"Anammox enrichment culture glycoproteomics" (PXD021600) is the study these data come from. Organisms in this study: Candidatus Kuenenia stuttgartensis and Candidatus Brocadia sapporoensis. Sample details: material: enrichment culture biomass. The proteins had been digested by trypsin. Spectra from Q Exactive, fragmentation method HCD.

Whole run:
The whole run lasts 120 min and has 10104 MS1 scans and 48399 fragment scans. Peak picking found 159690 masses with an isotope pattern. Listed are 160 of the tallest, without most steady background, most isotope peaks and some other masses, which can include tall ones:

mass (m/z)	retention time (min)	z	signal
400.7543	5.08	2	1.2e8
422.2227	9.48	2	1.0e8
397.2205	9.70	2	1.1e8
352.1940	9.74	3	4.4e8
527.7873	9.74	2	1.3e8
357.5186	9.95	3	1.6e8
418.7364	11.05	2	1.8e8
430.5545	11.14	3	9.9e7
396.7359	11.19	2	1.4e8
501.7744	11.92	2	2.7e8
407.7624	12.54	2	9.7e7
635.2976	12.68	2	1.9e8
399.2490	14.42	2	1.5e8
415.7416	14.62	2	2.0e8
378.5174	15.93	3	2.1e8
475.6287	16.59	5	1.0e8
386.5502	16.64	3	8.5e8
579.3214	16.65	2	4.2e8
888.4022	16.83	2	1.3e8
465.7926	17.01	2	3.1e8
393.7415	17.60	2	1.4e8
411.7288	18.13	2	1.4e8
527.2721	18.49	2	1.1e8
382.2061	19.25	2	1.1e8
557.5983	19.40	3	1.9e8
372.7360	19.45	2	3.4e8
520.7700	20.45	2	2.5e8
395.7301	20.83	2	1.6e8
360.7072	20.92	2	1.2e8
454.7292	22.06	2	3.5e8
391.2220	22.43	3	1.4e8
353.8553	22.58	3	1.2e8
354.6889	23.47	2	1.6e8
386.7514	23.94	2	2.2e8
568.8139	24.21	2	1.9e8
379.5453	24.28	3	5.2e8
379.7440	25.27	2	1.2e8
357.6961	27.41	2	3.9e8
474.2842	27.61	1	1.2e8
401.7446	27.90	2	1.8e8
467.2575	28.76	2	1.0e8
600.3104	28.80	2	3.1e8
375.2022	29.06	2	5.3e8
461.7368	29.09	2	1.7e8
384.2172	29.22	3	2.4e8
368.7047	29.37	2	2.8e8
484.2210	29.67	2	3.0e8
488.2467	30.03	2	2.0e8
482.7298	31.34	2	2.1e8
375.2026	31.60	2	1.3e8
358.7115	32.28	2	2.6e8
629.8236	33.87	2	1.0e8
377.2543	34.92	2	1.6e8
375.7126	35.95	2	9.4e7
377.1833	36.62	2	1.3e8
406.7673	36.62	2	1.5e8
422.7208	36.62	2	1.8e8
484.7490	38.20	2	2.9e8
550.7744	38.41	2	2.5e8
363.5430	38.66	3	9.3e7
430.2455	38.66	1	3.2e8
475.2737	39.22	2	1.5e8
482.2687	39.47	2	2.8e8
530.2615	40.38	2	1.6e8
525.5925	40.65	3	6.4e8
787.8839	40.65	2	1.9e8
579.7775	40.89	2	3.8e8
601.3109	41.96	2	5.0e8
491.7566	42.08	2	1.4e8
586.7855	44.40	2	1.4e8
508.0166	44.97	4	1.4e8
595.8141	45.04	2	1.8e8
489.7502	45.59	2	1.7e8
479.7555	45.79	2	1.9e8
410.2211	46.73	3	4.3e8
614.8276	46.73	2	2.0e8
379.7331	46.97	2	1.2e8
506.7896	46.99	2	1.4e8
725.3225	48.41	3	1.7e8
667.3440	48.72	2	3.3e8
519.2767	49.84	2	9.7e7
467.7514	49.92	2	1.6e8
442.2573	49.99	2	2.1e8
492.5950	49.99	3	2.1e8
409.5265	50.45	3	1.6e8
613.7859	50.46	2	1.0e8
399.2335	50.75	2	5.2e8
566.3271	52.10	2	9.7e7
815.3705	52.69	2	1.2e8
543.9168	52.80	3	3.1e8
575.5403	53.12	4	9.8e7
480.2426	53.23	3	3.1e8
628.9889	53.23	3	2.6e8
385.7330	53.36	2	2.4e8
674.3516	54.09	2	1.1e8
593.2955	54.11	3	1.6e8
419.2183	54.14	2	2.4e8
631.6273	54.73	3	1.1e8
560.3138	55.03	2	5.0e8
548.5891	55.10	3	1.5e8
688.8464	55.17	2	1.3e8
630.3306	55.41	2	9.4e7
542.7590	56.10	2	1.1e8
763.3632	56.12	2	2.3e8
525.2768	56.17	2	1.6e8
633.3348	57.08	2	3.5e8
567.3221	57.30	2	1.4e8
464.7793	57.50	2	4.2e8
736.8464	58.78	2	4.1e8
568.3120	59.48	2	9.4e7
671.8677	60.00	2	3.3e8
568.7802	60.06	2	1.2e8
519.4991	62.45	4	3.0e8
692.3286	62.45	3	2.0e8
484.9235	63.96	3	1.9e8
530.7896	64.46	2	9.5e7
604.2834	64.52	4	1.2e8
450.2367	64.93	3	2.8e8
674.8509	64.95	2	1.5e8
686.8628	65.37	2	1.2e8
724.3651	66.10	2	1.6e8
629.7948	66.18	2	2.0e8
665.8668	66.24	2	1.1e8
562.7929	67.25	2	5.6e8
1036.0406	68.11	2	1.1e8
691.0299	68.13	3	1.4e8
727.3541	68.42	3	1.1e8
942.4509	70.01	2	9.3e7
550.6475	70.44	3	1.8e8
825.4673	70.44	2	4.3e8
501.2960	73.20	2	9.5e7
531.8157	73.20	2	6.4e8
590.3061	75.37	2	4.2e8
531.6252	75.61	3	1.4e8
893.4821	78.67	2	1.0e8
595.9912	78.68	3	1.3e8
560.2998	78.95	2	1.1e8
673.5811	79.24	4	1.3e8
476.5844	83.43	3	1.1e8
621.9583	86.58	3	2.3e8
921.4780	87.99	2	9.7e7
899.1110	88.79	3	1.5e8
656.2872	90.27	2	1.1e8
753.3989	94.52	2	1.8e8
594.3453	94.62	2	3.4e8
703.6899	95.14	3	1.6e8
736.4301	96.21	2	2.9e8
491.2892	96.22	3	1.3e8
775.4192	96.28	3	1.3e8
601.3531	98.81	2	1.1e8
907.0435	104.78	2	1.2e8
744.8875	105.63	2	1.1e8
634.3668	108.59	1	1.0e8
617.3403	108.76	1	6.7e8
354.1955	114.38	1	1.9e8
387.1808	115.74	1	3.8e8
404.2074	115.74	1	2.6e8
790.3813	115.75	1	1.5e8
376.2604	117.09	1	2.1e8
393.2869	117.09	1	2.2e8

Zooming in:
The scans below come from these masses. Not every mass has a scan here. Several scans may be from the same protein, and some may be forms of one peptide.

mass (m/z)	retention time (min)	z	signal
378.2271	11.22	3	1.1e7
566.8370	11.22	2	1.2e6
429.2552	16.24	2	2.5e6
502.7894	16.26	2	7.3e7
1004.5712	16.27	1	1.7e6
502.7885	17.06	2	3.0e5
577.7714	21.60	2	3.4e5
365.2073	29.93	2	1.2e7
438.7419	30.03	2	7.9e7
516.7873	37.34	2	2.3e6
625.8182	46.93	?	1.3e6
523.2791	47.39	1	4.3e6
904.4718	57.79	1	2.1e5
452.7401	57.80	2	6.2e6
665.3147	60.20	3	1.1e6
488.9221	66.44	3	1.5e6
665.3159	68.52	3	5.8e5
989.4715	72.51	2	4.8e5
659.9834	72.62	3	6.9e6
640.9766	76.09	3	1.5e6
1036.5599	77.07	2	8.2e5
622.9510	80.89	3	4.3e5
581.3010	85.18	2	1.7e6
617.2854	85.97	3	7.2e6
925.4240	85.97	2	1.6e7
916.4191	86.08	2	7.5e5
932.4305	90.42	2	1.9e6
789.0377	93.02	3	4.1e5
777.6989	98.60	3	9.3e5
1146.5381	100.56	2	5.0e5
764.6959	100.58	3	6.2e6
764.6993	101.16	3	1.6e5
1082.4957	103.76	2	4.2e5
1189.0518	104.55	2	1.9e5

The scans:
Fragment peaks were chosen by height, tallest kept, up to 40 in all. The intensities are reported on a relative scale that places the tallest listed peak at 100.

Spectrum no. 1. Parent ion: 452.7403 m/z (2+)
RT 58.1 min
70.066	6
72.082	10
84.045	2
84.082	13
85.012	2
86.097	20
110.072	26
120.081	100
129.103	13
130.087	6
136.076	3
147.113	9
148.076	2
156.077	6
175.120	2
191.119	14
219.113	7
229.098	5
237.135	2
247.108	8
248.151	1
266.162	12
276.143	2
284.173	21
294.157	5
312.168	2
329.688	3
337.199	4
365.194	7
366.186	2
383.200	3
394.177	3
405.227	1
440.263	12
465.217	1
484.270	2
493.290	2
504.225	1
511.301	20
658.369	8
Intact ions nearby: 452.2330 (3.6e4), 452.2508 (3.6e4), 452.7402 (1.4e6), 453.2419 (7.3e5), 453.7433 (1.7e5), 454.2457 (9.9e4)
Peptide: (fo)-FAFAGVHK (85%) / none of these (15%)
What each peak is: immonium V (72.08), immonium K-NH3 (84.08), immonium H (110.07), immonium F (120.08), y_1-H2O (129.10), y_1-NH3 (130.09), y_1 (147.11), a_1 (148.08), a_2 (219.11), b_2-H2O (229.10), VH internal (237.14), b_2 (247.11), y_2-H2O (266.16), y_2 (284.17), GVH internal (294.16), y_6++ (329.69), AGVH internal (365.19), a_3 (366.19), b_3 (394.18), y_4 (440.26), b_4 (465.22), b_5-H2O (504.23), y_5 (511.30), y_6 (658.37)

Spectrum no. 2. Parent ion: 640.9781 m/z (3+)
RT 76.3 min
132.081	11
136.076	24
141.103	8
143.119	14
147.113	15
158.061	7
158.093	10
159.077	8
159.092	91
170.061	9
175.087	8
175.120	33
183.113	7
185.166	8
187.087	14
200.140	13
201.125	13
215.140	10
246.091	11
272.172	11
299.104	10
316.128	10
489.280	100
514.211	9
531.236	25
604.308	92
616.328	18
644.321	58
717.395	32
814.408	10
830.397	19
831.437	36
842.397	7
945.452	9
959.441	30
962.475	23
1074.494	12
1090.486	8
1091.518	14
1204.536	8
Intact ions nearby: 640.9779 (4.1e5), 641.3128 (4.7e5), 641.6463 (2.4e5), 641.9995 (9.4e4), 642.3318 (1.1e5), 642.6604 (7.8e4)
Peptide: KGGGCQIWEMNIDGSGLR (99%)
What each peak is: y_1-NH3 (158.09), immonium W (159.09), y_1 (175.12), MN internal (246.09), WE internal (316.13), y_5 (489.28), b_6-NH3 (514.21), b_6 (531.24), y_6 (604.31), a_7 (616.33), b_7 (644.32), y_7 (717.40), y_8-NH3 (814.41), b_8 (830.40), y_8 (831.44), y_9-NH3 (945.45), b_9 (959.44), y_9 (962.48), y_10-NH3 (1074.49), b_10 (1090.49), y_10 (1091.52), b_11 (1204.54)

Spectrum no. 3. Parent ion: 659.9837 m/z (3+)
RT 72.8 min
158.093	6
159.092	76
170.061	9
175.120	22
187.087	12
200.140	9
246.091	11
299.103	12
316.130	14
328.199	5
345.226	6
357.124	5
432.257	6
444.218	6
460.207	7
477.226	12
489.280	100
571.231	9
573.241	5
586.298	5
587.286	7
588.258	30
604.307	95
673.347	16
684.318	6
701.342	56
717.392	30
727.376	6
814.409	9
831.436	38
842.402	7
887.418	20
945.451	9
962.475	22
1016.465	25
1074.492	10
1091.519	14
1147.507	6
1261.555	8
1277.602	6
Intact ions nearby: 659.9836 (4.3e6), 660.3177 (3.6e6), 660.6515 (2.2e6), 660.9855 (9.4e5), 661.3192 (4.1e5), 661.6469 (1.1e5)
Compared with scan 2, this peptide measures about 57.02 Da heavier. The peaks in common include that scan's y_1, y_5, y_6, y_7, y_8, y_9 and y_10. Moved by the same mass: scan 2's b_6 to 588.26, b_7 to 701.34, b_8 to 887.42, b_9 to 1016.47, b_10 to 1147.51.
Peptide: KGGGC(cam)QIWEMNIDGSGLR (99%)
What each peak is: y_1-NH3 (158.09), immonium W (159.09), y_1 (175.12), MN internal (246.09), WE internal (316.13), y_3-NH3 (328.20), y_3 (345.23), y_4 (432.26), b_8++ (444.22), y_5 (489.28), b_6-NH3 (571.23), y_6-H2O (586.30), y_6-NH3 (587.29), b_6 (588.26), y_6 (604.31), a_7 (673.35), b_7-NH3 (684.32), b_7 (701.34), y_7 (717.39), y_8-NH3 (814.41), y_8 (831.44), b_8 (887.42), y_9-NH3 (945.45), y_9 (962.48), b_9 (1016.47), y_10-NH3 (1074.49), y_10 (1091.52), b_10 (1147.51), b_11 (1261.56), y_11 (1277.60)

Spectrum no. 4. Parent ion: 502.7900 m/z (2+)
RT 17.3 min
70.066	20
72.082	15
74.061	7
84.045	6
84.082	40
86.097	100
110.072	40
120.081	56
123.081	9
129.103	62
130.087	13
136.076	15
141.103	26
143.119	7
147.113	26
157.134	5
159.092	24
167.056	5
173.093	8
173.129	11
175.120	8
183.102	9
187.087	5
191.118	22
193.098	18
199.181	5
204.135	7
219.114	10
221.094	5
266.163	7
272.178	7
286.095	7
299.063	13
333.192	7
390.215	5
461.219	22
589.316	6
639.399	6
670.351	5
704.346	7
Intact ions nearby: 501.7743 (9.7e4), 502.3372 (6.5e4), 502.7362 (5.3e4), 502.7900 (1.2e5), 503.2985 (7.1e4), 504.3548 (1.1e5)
Peptide: FAFAGVHKK (90%)
What each peak is: immonium V (72.08), immonium K-NH3 (84.08), immonium H (110.07), immonium F (120.08), y_1-H2O (129.10), y_1-NH3 (130.09), y_1 (147.11), a_2 (191.12), b_2 (219.11), y_6 (639.40)

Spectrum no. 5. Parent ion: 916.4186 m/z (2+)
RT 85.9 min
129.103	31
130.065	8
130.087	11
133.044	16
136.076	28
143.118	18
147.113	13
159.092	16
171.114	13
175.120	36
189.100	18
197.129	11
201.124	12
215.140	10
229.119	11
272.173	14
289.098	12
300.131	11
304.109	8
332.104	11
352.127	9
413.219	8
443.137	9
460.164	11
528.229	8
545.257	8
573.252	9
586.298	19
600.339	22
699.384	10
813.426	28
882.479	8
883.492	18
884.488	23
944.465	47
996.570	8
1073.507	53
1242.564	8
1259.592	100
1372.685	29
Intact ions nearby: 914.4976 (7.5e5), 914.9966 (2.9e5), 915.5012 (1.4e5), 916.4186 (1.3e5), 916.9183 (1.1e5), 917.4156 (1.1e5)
Peptide: GGGC(cam)QIWEMNID(-h2o)GSGLR (75%) / GGGC(cam)QIWEMNIDGS(-h2o)GLR (10%) / none of these (15%)
Too few site-determining ions to place the modification firmly.
What each peak is (best match): immonium C(cam) (133.04), GL-CO internal (143.12), immonium W (159.09), GL internal (171.11), y_1 (175.12), C(cam)Q internal (289.10), a_4 (304.11), b_4 (332.10), b_5-NH3 (443.14), b_5 (460.16), a_6 (545.26), b_6 (573.25), y_6 (586.30), y_7 (699.38), y_8 (813.43), y_9 (944.47), y_10 (1073.51), y_11-NH3 (1242.56), y_11 (1259.59), y_12 (1372.69)

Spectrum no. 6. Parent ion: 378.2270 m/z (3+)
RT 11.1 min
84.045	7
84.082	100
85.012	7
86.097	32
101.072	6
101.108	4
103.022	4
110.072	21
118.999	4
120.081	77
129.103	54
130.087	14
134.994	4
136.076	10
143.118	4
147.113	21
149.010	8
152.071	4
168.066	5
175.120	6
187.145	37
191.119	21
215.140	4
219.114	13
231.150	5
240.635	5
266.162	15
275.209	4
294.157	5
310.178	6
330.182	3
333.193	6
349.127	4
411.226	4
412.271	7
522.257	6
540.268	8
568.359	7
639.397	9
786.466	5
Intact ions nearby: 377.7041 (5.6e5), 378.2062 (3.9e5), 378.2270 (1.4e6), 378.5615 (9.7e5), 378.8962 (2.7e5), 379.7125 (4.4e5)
Peptide: KFAFAGVHKK (99%)
What each peak is: immonium K-NH3 (84.08), a_1 (101.11), immonium H (110.07), immonium F (120.08), y_1-H2O (129.10), y_1-NH3 (130.09), y_1 (147.11), y_2 (275.21), GVH internal (294.16), b_3-NH3 (330.18), y_3 (412.27), y_5 (568.36), y_6 (639.40), y_7 (786.47)

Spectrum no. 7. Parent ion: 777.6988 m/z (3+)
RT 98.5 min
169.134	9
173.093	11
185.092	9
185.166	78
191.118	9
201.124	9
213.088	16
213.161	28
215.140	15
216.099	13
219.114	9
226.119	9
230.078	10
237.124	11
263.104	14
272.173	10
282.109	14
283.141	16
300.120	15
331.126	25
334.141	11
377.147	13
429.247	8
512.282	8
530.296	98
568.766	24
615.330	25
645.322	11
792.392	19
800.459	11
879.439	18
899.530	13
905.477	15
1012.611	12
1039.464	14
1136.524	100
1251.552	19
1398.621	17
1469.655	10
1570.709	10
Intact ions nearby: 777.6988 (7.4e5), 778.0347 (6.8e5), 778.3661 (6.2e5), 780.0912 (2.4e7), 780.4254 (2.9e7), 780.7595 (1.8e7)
Peptide: VLTNDFATAFDPC(cam)TYWD(-h2o)GKK (85%) / none of these (15%)
What each peak is: AT internal (173.09), DP-CO internal (185.09), a_2 (185.17), FA-CO internal (191.12), DP internal (213.09), b_2 (213.16), LT internal (215.14), TN internal (216.10), FA internal (219.11), ND internal (230.08), DF internal (263.10), D(-h2o)GK internal (283.14), TND internal (331.13), DFA internal (334.14), NDF internal (377.15), y_4 (429.25), y_9++ (568.77), y_5 (615.33), y_7 (879.44), y_8 (1039.46), y_9 (1136.52), y_10 (1251.55), y_11 (1398.62), y_12 (1469.66), y_13 (1570.71)

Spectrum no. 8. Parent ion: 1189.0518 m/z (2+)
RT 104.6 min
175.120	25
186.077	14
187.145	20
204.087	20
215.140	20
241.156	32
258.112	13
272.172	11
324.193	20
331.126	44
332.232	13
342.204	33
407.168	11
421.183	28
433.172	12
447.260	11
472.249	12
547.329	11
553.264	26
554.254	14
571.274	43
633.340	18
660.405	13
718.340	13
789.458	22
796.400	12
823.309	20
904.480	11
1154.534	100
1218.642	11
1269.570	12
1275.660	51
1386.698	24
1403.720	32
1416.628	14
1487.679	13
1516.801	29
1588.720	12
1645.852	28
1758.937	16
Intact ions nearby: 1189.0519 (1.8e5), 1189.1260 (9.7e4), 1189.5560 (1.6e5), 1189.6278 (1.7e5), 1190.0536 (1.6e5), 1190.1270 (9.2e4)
Peptide: (fo)-VLTNDFATAFDPC(cam)TYWDGKK (85%) / none of these (15%)
What each peak is: LT-CO internal (187.15), LT internal (215.14), b_2 (241.16), b_3-H2O (324.19), TND internal (331.13), y_3 (332.23), b_3 (342.20), y_4 (447.26), b_5-H2O (553.26), b_5-NH3 (554.25), b_5 (571.27), y_5 (633.34), b_6 (718.34), y_6 (796.40), PC(cam)TYWD internal (823.31), y_9 (1154.53), y_10 (1269.57), y_11 (1416.63), y_12 (1487.68), y_13 (1588.72)

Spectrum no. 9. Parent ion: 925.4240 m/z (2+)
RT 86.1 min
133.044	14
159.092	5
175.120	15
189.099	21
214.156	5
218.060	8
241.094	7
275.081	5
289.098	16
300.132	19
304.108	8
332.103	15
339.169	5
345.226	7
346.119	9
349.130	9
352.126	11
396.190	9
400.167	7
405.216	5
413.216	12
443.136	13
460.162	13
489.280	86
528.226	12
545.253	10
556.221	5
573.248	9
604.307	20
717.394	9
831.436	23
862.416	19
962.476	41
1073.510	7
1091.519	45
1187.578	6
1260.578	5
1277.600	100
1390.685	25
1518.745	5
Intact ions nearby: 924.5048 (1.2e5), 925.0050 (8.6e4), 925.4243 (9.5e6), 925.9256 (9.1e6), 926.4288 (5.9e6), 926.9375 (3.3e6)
Relative to scan 2, the neutral mass is about 71.08 Da lighter. Shared peaks include scan 2's y_1, y_5, y_6, y_7, y_8, y_9 and y_10. Moved by the same mass: that scan's b_6 to 460.16 (b_5 here), b_7 to 573.25 (b_6 here).
Peptide: GGGC(cam)QIWEMNIDGSGLR (99%)
What each peak is: immonium C(cam) (133.04), immonium W (159.09), y_1 (175.12), GC(cam) internal (218.06), GGC(cam) internal (275.08), C(cam)Q internal (289.10), a_4 (304.11), b_4 (332.10), y_3 (345.23), GC(cam)Q internal (346.12), b_5-NH3 (443.14), b_5 (460.16), y_5 (489.28), a_6 (545.25), b_6-NH3 (556.22), b_6 (573.25), y_6 (604.31), y_7 (717.39), y_8 (831.44), y_9 (962.48), y_10-H2O (1073.51), y_10 (1091.52), y_11-NH3 (1260.58), y_11 (1277.60), y_12 (1390.69), y_13 (1518.75)

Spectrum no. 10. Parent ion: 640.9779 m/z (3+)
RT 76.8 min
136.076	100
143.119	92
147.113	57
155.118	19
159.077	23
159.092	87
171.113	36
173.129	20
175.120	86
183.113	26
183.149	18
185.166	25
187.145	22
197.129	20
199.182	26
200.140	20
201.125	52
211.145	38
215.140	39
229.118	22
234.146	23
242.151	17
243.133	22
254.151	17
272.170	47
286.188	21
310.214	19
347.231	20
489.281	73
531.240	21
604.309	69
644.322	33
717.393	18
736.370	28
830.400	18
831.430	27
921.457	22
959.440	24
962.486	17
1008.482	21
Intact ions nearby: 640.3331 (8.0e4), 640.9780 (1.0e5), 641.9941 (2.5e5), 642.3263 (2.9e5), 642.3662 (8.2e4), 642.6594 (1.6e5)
The same precursor as scan 2 and at about the same time. Shared peaks include that scan's b_8, b_9, y_1, y_5, y_6, y_7, y_8 and y_9.
Peptide: KGGGCQIWEMNIDGSGLR (99%)
What each peak is: immonium W (159.09), y_1 (175.12), y_5 (489.28), b_6 (531.24), y_6 (604.31), b_7 (644.32), y_7 (717.39), b_8 (830.40), y_8 (831.43), b_9 (959.44), y_9 (962.49)

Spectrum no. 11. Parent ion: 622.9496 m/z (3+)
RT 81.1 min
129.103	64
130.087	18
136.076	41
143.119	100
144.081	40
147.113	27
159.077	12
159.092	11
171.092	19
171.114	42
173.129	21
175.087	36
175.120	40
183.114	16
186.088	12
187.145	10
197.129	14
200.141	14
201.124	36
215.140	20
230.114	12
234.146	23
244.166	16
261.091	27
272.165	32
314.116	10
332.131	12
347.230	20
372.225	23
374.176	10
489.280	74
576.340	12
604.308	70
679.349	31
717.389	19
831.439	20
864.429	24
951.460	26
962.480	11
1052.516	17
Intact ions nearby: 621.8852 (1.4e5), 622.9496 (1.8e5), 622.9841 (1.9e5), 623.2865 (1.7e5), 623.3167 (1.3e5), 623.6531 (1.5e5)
Peptide: GGGC(cam)QIW(ox)EMNIDGSGLR at M+1 (65%) / GGGC(cam)QIWEM(ox)NIDGSGLR at M+1 (25%)
Too few site-determining ions to place the modification firmly.
What each peak is (best match): immonium W (159.09), y_1 (175.12), y_5 (489.28), y_6 (604.31), y_7 (717.39), y_8 (831.44), y_9 (962.48)

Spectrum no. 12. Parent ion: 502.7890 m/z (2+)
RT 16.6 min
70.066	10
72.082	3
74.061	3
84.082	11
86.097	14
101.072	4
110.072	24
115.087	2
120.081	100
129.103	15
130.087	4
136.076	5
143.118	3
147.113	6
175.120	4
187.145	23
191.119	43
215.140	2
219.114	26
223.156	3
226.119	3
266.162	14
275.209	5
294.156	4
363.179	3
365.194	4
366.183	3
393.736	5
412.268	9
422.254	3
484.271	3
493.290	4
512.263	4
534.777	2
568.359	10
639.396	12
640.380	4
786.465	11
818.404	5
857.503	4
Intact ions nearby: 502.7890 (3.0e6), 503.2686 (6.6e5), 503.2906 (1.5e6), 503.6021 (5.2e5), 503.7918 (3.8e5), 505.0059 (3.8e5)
The same precursor as scan 4. The peaks in common include scan 4's b_2, y_1 and y_6.
Peptide: FAFAGVHKK (99%)
What each peak is: immonium V (72.08), immonium K-NH3 (84.08), immonium H (110.07), immonium F (120.08), y_1-H2O (129.10), y_1-NH3 (130.09), y_1 (147.11), a_2 (191.12), b_2 (219.11), HK internal (266.16), y_2 (275.21), GVH internal (294.16), AGVH internal (365.19), b_3 (366.18), y_7++ (393.74), y_3 (412.27), GVHK internal (422.25), y_5 (568.36), y_6 (639.40), y_7 (786.47), y_8 (857.50)

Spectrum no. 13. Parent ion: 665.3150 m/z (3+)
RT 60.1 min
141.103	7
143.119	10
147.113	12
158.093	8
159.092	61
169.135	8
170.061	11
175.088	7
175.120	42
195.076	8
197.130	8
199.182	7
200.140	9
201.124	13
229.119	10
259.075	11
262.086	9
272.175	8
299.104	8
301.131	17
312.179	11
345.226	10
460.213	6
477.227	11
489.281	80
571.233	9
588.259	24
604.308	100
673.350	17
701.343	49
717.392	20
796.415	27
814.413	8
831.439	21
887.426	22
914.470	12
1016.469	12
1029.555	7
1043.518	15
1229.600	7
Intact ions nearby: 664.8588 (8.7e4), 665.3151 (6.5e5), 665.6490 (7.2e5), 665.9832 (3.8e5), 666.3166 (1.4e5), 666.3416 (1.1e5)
Relative to scan 3, this peptide measures about 15.99 Da heavier. The peaks in common include that scan's b_8, b_9, y_1, y_3, y_5, y_6, y_7 and y_8.
Peptide: KGGGC(cam)QIWEM(ox)NIDGSGLR (99%)
What each peak is: y_1-NH3 (158.09), immonium W (159.09), y_1 (175.12), ID-CO internal (201.12), ID internal (229.12), M(ox)N internal (262.09), y_3 (345.23), y_5 (489.28), b_6-NH3 (571.23), b_6 (588.26), y_6 (604.31), a_7 (673.35), b_7 (701.34), y_7 (717.39), y_8-NH3 (814.41), y_8 (831.44), b_8 (887.43), y_9-CH4SO (914.47), b_9 (1016.47), y_10-CH4SO (1043.52), y_11-CH4SO (1229.60)

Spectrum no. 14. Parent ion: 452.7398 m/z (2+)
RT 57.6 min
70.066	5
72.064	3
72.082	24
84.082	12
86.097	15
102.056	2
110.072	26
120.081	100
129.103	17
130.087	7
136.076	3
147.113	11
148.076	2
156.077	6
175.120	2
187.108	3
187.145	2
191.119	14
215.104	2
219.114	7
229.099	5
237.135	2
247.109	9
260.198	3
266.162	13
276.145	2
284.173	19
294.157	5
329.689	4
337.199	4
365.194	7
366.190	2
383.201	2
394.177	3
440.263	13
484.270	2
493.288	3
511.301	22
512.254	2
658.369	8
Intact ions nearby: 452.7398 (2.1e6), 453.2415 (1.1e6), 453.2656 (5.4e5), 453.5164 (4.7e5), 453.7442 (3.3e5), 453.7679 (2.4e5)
Same precursor as scan 1 and at about the same time. Recurring here: that scan's b_2, b_3, y_1, y_2, y_4, y_5, y_6 and y_6++.
Peptide: (fo)-FAFAGVHK (85%) / none of these (15%)
What each peak is: immonium V (72.08), immonium K-NH3 (84.08), immonium H (110.07), immonium F (120.08), y_1-H2O (129.10), y_1-NH3 (130.09), y_1 (147.11), a_1 (148.08), a_2 (219.11), b_2-H2O (229.10), VH internal (237.14), b_2 (247.11), y_2-H2O (266.16), y_2 (284.17), GVH internal (294.16), y_6++ (329.69), AGVH internal (365.19), b_3 (394.18), y_4 (440.26), y_5 (511.30), y_6 (658.37)

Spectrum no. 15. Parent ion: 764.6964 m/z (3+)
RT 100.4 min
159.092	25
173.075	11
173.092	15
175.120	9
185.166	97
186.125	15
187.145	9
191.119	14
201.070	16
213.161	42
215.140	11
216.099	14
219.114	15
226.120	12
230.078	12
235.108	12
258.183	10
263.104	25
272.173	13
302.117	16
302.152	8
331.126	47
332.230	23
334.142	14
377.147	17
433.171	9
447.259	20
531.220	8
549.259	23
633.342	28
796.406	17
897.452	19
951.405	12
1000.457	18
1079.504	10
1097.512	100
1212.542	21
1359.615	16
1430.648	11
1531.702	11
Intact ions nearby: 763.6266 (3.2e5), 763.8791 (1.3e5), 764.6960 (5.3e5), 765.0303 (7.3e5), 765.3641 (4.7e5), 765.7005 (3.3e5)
Relative to scan 7, the neutral mass is about 39.01 Da lighter. The peaks in common include scan 7's b_2. Shifted by that mass, divided by the ion's charge: that scan's y_8 to 1000.46, y_9 to 1097.51, y_9++ to 549.26, y_10 to 1212.54, y_11 to 1359.62.
Peptide: VLTNDFATAFDPCTYWDGKK (99%)
What each peak is: immonium W (159.09), PC-CO internal (173.08), AT internal (173.09), a_2 (185.17), GK internal (186.13), LT-CO internal (187.15), FA-CO internal (191.12), PC internal (201.07), b_2 (213.16), LT internal (215.14), TN internal (216.10), FA internal (219.11), ND internal (230.08), DF-CO internal (235.11), y_2-NH3 (258.18), DF internal (263.10), WD internal (302.12), TND internal (331.13), y_3 (332.23), DFA internal (334.14), NDF internal (377.15), y_4 (447.26), y_9++ (549.26), y_5 (633.34), y_6 (796.41), y_7 (897.45), y_8 (1000.46), y_9-H2O (1079.50), y_9 (1097.51), y_10 (1212.54), y_11 (1359.62), y_12 (1430.65), y_13 (1531.70)

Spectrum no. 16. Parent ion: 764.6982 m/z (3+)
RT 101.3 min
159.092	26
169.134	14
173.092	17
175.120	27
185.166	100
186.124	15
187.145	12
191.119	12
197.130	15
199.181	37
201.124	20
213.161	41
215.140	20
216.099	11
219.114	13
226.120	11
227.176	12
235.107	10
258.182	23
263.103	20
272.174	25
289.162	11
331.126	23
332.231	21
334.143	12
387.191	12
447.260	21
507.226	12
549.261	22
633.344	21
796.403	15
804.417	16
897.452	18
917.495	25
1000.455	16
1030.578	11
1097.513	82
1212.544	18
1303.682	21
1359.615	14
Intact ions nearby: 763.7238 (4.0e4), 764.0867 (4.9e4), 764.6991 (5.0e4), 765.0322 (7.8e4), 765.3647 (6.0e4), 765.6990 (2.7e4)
The same precursor as scan 15. The peaks in common include scan 15's y_5, y_6, y_7, y_8, y_9, y_9++, y_10 and y_11.
Peptide: VLTNDFATAFDPCTYWDGKK (99%)
What each peak is: immonium W (159.09), AT internal (173.09), a_2 (185.17), GK internal (186.12), LT-CO internal (187.15), FA-CO internal (191.12), LT-H2O internal (197.13), b_2 (213.16), LT internal (215.14), TN internal (216.10), FA internal (219.11), DF-CO internal (235.11), y_2-NH3 (258.18), DF internal (263.10), TND internal (331.13), y_3 (332.23), DFA internal (334.14), y_4 (447.26), y_9++ (549.26), y_5 (633.34), y_6 (796.40), y_7 (897.45), y_8 (1000.46), y_9 (1097.51), y_10 (1212.54), y_11 (1359.62)

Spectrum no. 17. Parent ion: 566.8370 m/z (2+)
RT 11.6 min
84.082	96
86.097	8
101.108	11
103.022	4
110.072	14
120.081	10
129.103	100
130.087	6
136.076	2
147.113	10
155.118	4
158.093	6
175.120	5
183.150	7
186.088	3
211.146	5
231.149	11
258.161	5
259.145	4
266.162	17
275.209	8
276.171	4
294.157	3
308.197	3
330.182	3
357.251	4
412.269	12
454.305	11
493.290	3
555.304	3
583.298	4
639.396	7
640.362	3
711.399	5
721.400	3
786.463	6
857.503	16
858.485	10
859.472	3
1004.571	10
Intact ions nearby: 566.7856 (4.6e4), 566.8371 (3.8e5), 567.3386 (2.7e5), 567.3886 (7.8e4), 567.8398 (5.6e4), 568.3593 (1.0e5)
The same neutral mass as scan 6, at another charge and at about the same time. Shared peaks include that scan's y_1, y_2, y_3, y_6 and y_7.
Peptide: KFAFAGVHKK (99%)
What each peak is: immonium K-NH3 (84.08), a_1 (101.11), immonium H (110.07), immonium F (120.08), y_1-H2O (129.10), y_1-NH3 (130.09), y_1 (147.11), b_2-H2O (258.16), b_2-NH3 (259.15), y_2 (275.21), b_2 (276.17), GVH internal (294.16), b_3-NH3 (330.18), y_3 (412.27), y_6 (639.40), b_7 (721.40), y_7 (786.46), y_8 (857.50), y_9 (1004.57)

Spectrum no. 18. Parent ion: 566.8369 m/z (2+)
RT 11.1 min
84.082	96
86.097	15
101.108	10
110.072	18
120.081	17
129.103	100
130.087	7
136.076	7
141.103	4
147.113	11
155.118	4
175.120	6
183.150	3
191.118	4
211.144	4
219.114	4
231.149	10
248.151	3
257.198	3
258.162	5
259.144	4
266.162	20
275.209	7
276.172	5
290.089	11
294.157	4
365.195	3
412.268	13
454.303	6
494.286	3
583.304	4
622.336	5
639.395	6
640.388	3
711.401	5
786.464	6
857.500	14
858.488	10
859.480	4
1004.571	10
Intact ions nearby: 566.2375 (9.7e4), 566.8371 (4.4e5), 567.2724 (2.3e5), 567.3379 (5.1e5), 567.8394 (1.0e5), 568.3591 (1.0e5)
Same neutral mass as scan 6, in a different charge state and at about the same time. Recurring here: that scan's y_1, y_2, y_3, y_6 and y_7.
Peptide: KFAFAGVHKK (99%)
What each peak is: immonium K-NH3 (84.08), a_1 (101.11), immonium H (110.07), immonium F (120.08), y_1-H2O (129.10), y_1-NH3 (130.09), y_1 (147.11), y_2-H2O (257.20), b_2-H2O (258.16), b_2-NH3 (259.14), y_2 (275.21), b_2 (276.17), GVH internal (294.16), AGVH internal (365.20), y_3 (412.27), b_6 (622.34), y_6 (639.40), y_7 (786.46), y_8 (857.50), y_9 (1004.57)

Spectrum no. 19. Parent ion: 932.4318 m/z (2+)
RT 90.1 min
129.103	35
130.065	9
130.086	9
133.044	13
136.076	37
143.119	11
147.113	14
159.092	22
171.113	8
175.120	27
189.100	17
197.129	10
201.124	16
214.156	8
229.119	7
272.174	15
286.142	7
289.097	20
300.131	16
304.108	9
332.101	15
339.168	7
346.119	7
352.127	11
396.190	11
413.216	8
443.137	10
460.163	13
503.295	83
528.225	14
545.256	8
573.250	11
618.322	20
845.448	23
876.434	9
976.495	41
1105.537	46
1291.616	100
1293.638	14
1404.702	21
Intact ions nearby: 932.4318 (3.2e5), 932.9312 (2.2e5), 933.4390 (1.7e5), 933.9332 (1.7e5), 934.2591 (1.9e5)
Peptide: GGGC(cam)QIWEMNIDGSGLR(me) (15%) / GGGC(cam)QIWEMNID(me)GSGLR (10%) / none of these (75%)
Too few site-determining ions to place the modification firmly.
What each peak is (best match): immonium C(cam) (133.04), GL-CO internal (143.12), immonium W (159.09), GL internal (171.11), ID-CO internal (201.12), ID internal (229.12), IDG internal (286.14), C(cam)Q internal (289.10), a_4 (304.11), b_4 (332.10), GC(cam)Q internal (346.12), b_5-NH3 (443.14), b_5 (460.16), y_5 (503.30), a_6 (545.26), b_6 (573.25), y_6 (618.32), y_8 (845.45), y_9 (976.50), y_10 (1105.54), y_11 (1291.62), y_12 (1404.70)

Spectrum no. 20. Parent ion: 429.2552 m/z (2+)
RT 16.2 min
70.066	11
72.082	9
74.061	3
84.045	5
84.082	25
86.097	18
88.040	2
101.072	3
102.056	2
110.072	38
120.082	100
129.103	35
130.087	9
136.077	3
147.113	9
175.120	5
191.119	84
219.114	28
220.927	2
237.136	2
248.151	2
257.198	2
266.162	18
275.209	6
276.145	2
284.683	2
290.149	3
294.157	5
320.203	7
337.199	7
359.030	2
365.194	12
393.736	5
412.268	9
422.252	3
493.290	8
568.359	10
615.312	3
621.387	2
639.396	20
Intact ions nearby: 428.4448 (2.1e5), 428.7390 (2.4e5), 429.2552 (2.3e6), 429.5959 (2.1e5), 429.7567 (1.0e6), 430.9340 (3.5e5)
Compared with scan 12, the neutral mass is about 147.07 Da lighter. The two peak together, so the shorter may have broken off the longer in the ion source. The peaks in common include that scan's y_1, y_2, y_3, y_5, y_6 and y_7++. Shifted by that mass: that scan's b_3 to 219.11 (b_2 here).
Peptide: AFAGVHKK (99%)
What each peak is: immonium V (72.08), immonium K-NH3 (84.08), immonium H (110.07), immonium F (120.08), y_1-H2O (129.10), y_1-NH3 (130.09), y_1 (147.11), a_2 (191.12), b_2 (219.11), VH internal (237.14), y_2-H2O (257.20), HK internal (266.16), y_2 (275.21), y_5++ (284.68), b_3 (290.15), GVH internal (294.16), y_6++ (320.20), AGVH internal (365.19), y_7++ (393.74), y_3 (412.27), GVHK internal (422.25), y_5 (568.36), y_6 (639.40)

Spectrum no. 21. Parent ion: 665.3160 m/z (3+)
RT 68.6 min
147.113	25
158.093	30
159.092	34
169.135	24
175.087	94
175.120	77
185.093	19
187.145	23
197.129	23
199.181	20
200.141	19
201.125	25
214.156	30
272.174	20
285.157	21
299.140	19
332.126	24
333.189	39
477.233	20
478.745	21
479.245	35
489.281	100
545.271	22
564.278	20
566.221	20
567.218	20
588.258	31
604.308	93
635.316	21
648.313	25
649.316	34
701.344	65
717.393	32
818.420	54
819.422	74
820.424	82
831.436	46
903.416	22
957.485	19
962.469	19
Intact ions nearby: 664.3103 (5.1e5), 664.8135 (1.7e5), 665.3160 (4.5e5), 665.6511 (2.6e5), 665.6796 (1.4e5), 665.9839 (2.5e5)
Same precursor as scan 13, but 8 min later. Recurring here: scan 13's b_6, b_7, y_1, y_5, y_6, y_7 and y_8.
Peptide: KGGGC(cam)QIWEM(ox)NIDGSGLR (60%) / KGGGC(cam)QIW(ox)EMNIDGSGLR (30%)
Too few site-determining ions to place the modification firmly.
What each peak is (best match): y_1-NH3 (158.09), immonium W (159.09), y_1 (175.12), y_5 (489.28), b_6 (588.26), y_6 (604.31), b_7 (701.34), y_7 (717.39), y_8 (831.44)

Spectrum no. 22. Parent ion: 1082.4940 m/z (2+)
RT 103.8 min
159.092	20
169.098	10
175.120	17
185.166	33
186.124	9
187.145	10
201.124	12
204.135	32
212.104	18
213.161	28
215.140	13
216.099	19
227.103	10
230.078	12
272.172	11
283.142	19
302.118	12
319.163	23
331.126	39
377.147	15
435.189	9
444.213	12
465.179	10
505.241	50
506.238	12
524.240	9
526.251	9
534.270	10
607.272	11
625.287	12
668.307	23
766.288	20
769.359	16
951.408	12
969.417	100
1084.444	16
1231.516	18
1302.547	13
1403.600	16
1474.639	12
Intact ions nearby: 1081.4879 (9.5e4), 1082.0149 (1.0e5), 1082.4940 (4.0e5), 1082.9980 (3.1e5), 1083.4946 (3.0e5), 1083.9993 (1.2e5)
Relative to scan 15, this peptide measures about 128.09 Da lighter. Recurring here: that scan's b_2. Moved by the same mass: scan 15's y_3 to 204.14 (y_2 here), y_4 to 319.16 (y_3 here), y_5 to 505.24 (y_4 here), y_6 to 668.31 (y_5 here), y_7 to 769.36 (y_6 here).
Peptide: VLTNDFATAFDPCTYWDGK (99%)
What each peak is: immonium W (159.09), a_2 (185.17), y_2-H2O (186.12), LT-CO internal (187.15), y_2 (204.14), b_2 (213.16), LT internal (215.14), TN internal (216.10), ND internal (230.08), PCT internal (302.12), y_3 (319.16), TND internal (331.13), NDF internal (377.15), DFAT internal (435.19), LTND internal (444.21), YWD internal (465.18), y_4 (505.24), b_5-NH3 (526.25), y_5 (668.31), PCTYWD internal (766.29), y_6 (769.36), y_8-H2O (951.41), y_8 (969.42), y_9 (1084.44), y_10 (1231.52), y_11 (1302.55), y_12 (1403.60), y_13 (1474.64)

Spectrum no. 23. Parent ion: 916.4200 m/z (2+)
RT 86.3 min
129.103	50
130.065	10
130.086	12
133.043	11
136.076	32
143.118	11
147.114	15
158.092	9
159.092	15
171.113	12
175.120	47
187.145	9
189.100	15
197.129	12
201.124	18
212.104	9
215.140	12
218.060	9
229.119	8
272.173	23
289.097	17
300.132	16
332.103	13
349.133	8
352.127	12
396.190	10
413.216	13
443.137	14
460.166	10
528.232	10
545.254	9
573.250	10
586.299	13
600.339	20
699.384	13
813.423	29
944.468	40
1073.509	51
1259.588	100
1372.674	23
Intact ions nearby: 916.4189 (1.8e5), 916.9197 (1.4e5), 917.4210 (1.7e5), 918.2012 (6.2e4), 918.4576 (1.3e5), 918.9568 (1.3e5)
Against scan 9, the neutral mass is about 18.01 Da lighter. The peaks in common include that scan's b_4, b_5, b_6 and y_1. Shifted by that mass: that scan's y_6 to 586.30, y_7 to 699.38, y_8 to 813.42, y_9 to 944.47, y_10 to 1073.51.
Peptide: GGGC(cam)QIWEMNID(-h2o)GSGLR (75%) / GGGC(cam)QIWEMNIDGS(-h2o)GLR (10%) / none of these (15%)
Too few site-determining ions to place the modification firmly.
What each peak is (best match): immonium C(cam) (133.04), GL-CO internal (143.12), y_1-NH3 (158.09), immonium W (159.09), GL internal (171.11), y_1 (175.12), GC(cam) internal (218.06), C(cam)Q internal (289.10), b_4 (332.10), b_5-NH3 (443.14), b_5 (460.17), a_6 (545.25), b_6 (573.25), y_6 (586.30), y_7 (699.38), y_8 (813.42), y_9 (944.47), y_10 (1073.51), y_11 (1259.59), y_12 (1372.67)

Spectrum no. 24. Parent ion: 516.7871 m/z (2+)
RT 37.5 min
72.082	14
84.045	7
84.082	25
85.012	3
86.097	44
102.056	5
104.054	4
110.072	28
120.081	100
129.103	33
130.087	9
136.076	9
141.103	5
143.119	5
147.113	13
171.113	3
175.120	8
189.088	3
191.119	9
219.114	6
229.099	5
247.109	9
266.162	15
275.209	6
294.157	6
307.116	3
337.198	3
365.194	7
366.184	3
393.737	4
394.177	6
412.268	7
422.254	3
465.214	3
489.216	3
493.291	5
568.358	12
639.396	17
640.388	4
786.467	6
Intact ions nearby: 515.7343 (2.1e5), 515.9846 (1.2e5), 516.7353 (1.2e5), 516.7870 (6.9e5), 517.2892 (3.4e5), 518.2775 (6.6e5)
Against scan 4, this peptide measures about 27.99 Da heavier. Recurring here: scan 4's y_1 and y_6. Shifted by that mass: that scan's b_2 to 247.11.
Peptide: (fo)-FAFAGVHKK (85%) / none of these (15%)
What each peak is: immonium V (72.08), immonium K-NH3 (84.08), immonium H (110.07), immonium F (120.08), y_1-H2O (129.10), y_1-NH3 (130.09), y_1 (147.11), a_2 (219.11), b_2-H2O (229.10), b_2 (247.11), HK internal (266.16), y_2 (275.21), GVH internal (294.16), AGVH internal (365.19), a_3 (366.18), y_7++ (393.74), b_3 (394.18), y_3 (412.27), GVHK internal (422.25), b_4 (465.21), y_5 (568.36), y_6 (639.40), y_7 (786.47)

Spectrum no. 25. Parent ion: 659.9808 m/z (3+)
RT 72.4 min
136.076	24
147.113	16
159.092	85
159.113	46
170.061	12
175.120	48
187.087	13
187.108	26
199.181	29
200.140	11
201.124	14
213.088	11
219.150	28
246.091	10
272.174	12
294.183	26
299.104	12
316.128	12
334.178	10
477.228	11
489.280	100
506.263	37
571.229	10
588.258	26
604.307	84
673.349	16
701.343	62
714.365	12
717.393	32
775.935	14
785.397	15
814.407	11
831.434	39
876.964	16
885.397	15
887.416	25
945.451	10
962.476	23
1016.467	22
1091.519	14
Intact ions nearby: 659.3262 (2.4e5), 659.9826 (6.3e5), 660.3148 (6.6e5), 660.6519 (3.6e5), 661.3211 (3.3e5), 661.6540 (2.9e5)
Same precursor as scan 3 and at about the same time. Shared peaks include that scan's b_9, y_1, y_5, y_6, y_7, y_8, y_9 and y_10.
Peptide: KGGGC(cam)QIWEMNIDGSGLR (99%)
What each peak is: immonium W (159.09), y_1 (175.12), MN internal (246.09), WE internal (316.13), y_5 (489.28), b_6-NH3 (571.23), b_6 (588.26), y_6 (604.31), a_7 (673.35), b_7 (701.34), y_7 (717.39), y_8-NH3 (814.41), y_8 (831.43), b_8 (887.42), y_9-NH3 (945.45), y_9 (962.48), b_9 (1016.47), y_10 (1091.52)

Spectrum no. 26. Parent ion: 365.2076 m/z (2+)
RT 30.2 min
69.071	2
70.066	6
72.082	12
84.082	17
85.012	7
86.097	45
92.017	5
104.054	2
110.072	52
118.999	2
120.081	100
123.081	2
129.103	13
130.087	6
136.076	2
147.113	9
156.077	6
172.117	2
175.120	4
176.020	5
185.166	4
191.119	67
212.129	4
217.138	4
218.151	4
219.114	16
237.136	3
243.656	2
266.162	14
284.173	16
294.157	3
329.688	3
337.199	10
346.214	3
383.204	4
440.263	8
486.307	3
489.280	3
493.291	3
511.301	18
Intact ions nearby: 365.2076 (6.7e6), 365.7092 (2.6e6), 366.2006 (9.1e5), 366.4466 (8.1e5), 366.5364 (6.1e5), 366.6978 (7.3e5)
Compared with scan 20, the neutral mass is about 128.10 Da lighter. The peaks in common include that scan's b_2 and y_1. Shifted by that mass, divided by the ion's charge: that scan's y_3 to 284.17 (y_2 here), y_5 to 440.26 (y_4 here), y_6 to 511.30 (y_5 here), y_7++ to 329.69 (y_6++ here).
Peptide: AFAGVHK (98%)
What each peak is: immonium V (72.08), immonium K-NH3 (84.08), immonium H (110.07), immonium F (120.08), y_1-H2O (129.10), y_1-NH3 (130.09), y_1 (147.11), a_2 (191.12), b_2 (219.11), VH internal (237.14), y_2-H2O (266.16), y_2 (284.17), GVH internal (294.16), y_6++ (329.69), y_4 (440.26), y_5 (511.30)

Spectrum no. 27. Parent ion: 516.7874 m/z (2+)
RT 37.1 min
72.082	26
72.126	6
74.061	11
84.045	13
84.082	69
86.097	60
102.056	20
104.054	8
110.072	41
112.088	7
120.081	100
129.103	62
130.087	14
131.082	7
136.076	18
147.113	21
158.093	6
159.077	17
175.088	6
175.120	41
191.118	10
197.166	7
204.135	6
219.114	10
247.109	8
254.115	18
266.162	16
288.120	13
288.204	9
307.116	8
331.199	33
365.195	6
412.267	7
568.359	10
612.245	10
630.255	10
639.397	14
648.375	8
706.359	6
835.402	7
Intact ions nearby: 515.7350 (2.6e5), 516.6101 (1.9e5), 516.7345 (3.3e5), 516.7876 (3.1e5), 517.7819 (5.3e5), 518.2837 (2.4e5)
Same precursor as scan 24 and at about the same time. Shared peaks include that scan's b_2, y_1, y_3, y_5 and y_6.
Peptide: (fo)-FAFAGVHKK (70%) / none of these (30%)
What each peak is: immonium V (72.08), immonium K-NH3 (84.08), immonium H (110.07), immonium F (120.08), y_1-H2O (129.10), y_1-NH3 (130.09), y_1 (147.11), a_2 (219.11), b_2 (247.11), AGVH internal (365.20), y_3 (412.27), y_5 (568.36), y_6 (639.40)

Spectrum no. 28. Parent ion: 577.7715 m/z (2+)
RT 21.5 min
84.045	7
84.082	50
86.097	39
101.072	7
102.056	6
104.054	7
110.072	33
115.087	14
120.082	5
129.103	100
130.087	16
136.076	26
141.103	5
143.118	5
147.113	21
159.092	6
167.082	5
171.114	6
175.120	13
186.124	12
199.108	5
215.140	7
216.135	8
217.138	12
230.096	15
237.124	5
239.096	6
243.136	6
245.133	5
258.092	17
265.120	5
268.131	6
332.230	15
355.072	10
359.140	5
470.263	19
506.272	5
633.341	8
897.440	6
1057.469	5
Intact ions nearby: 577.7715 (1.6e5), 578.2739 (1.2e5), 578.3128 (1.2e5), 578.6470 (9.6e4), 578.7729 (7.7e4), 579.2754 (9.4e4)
Peptide: PC(cam)TYWDGKK (99%)
What each peak is: immonium K-NH3 (84.08), y_1-H2O (129.10), y_1-NH3 (130.09), immonium Y (136.08), y_1 (147.11), immonium W (159.09), a_2 (230.10), b_2 (258.09), y_3 (332.23), b_3 (359.14), y_5 (633.34)

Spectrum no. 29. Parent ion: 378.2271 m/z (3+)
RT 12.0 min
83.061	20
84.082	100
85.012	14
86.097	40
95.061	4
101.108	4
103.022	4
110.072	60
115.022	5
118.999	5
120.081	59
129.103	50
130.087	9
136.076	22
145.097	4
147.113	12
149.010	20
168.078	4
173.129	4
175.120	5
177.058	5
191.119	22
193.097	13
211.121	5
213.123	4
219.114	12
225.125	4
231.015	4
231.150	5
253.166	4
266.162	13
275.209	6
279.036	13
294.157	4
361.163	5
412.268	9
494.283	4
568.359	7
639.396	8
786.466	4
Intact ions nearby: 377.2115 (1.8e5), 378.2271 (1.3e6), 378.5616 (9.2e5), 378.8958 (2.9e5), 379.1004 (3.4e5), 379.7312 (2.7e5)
Same neutral mass as scan 17, at another charge and at about the same time. Shared peaks include that scan's y_1, y_2, y_3, y_6 and y_7.
Peptide: KFAFAGVHKK (99%)
What each peak is: immonium K-NH3 (84.08), a_1 (101.11), immonium H (110.07), immonium F (120.08), y_1-H2O (129.10), y_1-NH3 (130.09), y_1 (147.11), y_2 (275.21), GVH internal (294.16), y_3 (412.27), b_4 (494.28), y_5 (568.36), y_6 (639.40), y_7 (786.47)

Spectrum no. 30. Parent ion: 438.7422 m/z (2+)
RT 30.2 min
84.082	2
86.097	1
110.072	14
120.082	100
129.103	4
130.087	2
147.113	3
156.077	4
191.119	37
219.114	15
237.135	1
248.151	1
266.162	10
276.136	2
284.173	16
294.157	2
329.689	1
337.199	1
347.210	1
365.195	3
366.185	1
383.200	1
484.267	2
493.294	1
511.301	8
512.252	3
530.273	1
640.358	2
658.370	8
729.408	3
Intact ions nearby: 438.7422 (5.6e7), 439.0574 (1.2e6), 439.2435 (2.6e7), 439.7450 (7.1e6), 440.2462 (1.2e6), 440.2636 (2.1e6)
Compared with scan 14, this peptide measures about 28.00 Da lighter. Shared peaks include that scan's y_1, y_2, y_5, y_6 and y_6++. Moved by the same mass: that scan's b_2 to 219.11, b_3 to 366.19.
Peptide: FAFAGVHK (99%)
What each peak is: immonium K-NH3 (84.08), immonium H (110.07), immonium F (120.08), y_1-H2O (129.10), y_1-NH3 (130.09), y_1 (147.11), a_2 (191.12), b_2 (219.11), VH internal (237.14), y_2-H2O (266.16), FAG internal (276.14), y_2 (284.17), GVH internal (294.16), y_6++ (329.69), AGVH internal (365.20), b_3 (366.19), y_5 (511.30), y_6 (658.37), y_7 (729.41)

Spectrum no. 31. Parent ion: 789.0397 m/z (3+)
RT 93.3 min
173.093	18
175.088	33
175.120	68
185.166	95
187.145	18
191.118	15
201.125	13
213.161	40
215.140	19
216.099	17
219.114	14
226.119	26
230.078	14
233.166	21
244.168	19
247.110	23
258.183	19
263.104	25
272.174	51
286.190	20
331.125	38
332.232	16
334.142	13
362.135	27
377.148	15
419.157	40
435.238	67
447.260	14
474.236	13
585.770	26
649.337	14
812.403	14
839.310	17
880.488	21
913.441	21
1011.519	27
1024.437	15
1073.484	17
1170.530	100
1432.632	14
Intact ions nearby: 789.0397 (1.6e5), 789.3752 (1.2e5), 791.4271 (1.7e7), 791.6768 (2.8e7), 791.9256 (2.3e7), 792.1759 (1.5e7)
Peptide: VLTNDFATAFDPC(cam)TYW(ox)DGKK (40%) / none of these (60%)
What each peak is: a_2 (185.17), b_2 (213.16), y_2-NH3 (258.18), TND internal (331.13), y_3 (332.23), DFA internal (334.14), NDF internal (377.15), y_4 (447.26), y_9++ (585.77), y_5 (649.34), y_6 (812.40), PC(cam)TYW(ox)D internal (839.31), y_7 (913.44), y_8 (1073.48), y_9 (1170.53), y_11 (1432.63)

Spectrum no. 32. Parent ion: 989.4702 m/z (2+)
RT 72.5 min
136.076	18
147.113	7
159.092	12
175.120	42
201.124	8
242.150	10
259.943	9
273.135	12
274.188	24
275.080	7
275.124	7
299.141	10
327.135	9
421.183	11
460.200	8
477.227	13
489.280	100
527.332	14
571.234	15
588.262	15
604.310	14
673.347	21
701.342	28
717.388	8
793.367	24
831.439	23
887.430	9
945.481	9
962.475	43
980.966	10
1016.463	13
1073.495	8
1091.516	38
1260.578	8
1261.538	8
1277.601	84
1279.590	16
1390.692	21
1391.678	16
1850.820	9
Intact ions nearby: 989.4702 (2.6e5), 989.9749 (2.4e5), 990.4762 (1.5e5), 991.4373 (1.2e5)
Same neutral mass as scan 3, at another charge and at about the same time. Recurring here: that scan's y_1, y_5, y_6, y_7, y_8, y_9, y_10 and y_11.
Peptide: KGGGC(cam)QIWEMNIDGSGLR (99%)
What each peak is: immonium W (159.09), y_1 (175.12), QI internal (242.15), GGC(cam) internal (275.08), b_5 (460.20), y_5 (489.28), b_6-NH3 (571.23), b_6 (588.26), y_6 (604.31), a_7 (673.35), b_7 (701.34), y_7 (717.39), y_8 (831.44), b_8 (887.43), y_9 (962.48), precursor-NH3++ (980.97), b_9 (1016.46), y_10-H2O (1073.50), y_10 (1091.52), y_11-NH3 (1260.58), b_11 (1261.54), y_11 (1277.60), y_12 (1390.69)

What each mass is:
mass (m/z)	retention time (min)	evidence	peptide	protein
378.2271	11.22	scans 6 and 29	KFAFAGVHKK	kuste2861
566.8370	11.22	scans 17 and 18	KFAFAGVHKK	kuste2861
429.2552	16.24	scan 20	AFAGVHKK	kuste2861
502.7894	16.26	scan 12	FAFAGVHKK	kuste2861
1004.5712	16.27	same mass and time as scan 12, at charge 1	FAFAGVHKK	kuste2861
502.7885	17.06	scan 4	FAFAGVHKK	kuste2861
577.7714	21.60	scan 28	PC(cam)TYWDGKK	kuste2861
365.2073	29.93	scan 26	AFAGVHK	kuste2861
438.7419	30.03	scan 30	FAFAGVHK	kuste2861
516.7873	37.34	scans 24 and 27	(fo)-FAFAGVHKK	kuste2861
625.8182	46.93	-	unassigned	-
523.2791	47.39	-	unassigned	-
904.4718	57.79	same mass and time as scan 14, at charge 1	(fo)-FAFAGVHK	kuste2861
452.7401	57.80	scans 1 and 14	(fo)-FAFAGVHK	kuste2861
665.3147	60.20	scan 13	KGGGC(cam)QIWEM(ox)NIDGSGLR	kuste2861
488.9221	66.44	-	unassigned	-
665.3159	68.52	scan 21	KGGGC(cam)QIWEM(ox)NIDGSGLR (site uncertain)	kuste2861
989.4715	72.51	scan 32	KGGGC(cam)QIWEMNIDGSGLR	kuste2861
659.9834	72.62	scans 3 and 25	KGGGC(cam)QIWEMNIDGSGLR	kuste2861
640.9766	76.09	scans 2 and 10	KGGGCQIWEMNIDGSGLR	kuste2861
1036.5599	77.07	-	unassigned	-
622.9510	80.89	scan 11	GGGC(cam)QIW(ox)EMNIDGSGLR at M+1 (site uncertain)	kuste2861
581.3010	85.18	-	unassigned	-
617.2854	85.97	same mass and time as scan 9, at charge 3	GGGC(cam)QIWEMNIDGSGLR	kuste2861
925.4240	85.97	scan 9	GGGC(cam)QIWEMNIDGSGLR	kuste2861
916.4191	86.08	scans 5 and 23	GGGC(cam)QIWEMNID(-h2o)GSGLR (site uncertain)	kuste2861
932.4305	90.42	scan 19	GGGC(cam)QIWEMNIDGSGLR(me) (only a guess)	kuste2861, if the peptide is right
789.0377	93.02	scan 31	VLTNDFATAFDPC(cam)TYW(ox)DGKK (only a guess)	kuste2861, if the peptide is right
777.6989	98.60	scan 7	VLTNDFATAFDPC(cam)TYWD(-h2o)GKK	kuste2861
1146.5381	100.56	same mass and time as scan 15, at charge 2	VLTNDFATAFDPCTYWDGKK	kuste2861
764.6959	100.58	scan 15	VLTNDFATAFDPCTYWDGKK	kuste2861
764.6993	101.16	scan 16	VLTNDFATAFDPCTYWDGKK	kuste2861
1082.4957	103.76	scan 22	VLTNDFATAFDPCTYWDGK	kuste2861
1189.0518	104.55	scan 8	(fo)-VLTNDFATAFDPC(cam)TYWDGKK	kuste2861

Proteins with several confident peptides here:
- Scans 1, 2, 3, 4, 5, 6, 7, 8, 9, 10, 11, 12, 13, 14, 15, 16, 17, 18, 20, 21, 22, 23, 24, 25, 26, 28, 29, 30 and 32: 10 peptides of Hydrazine synthase subunit alpha (kuste2861, Q1Q0T2, Kuenenia stuttgartiensis). These scans cover residues 98-143 of its 809 residues. Scans 19, 27 and 31 may belong here too.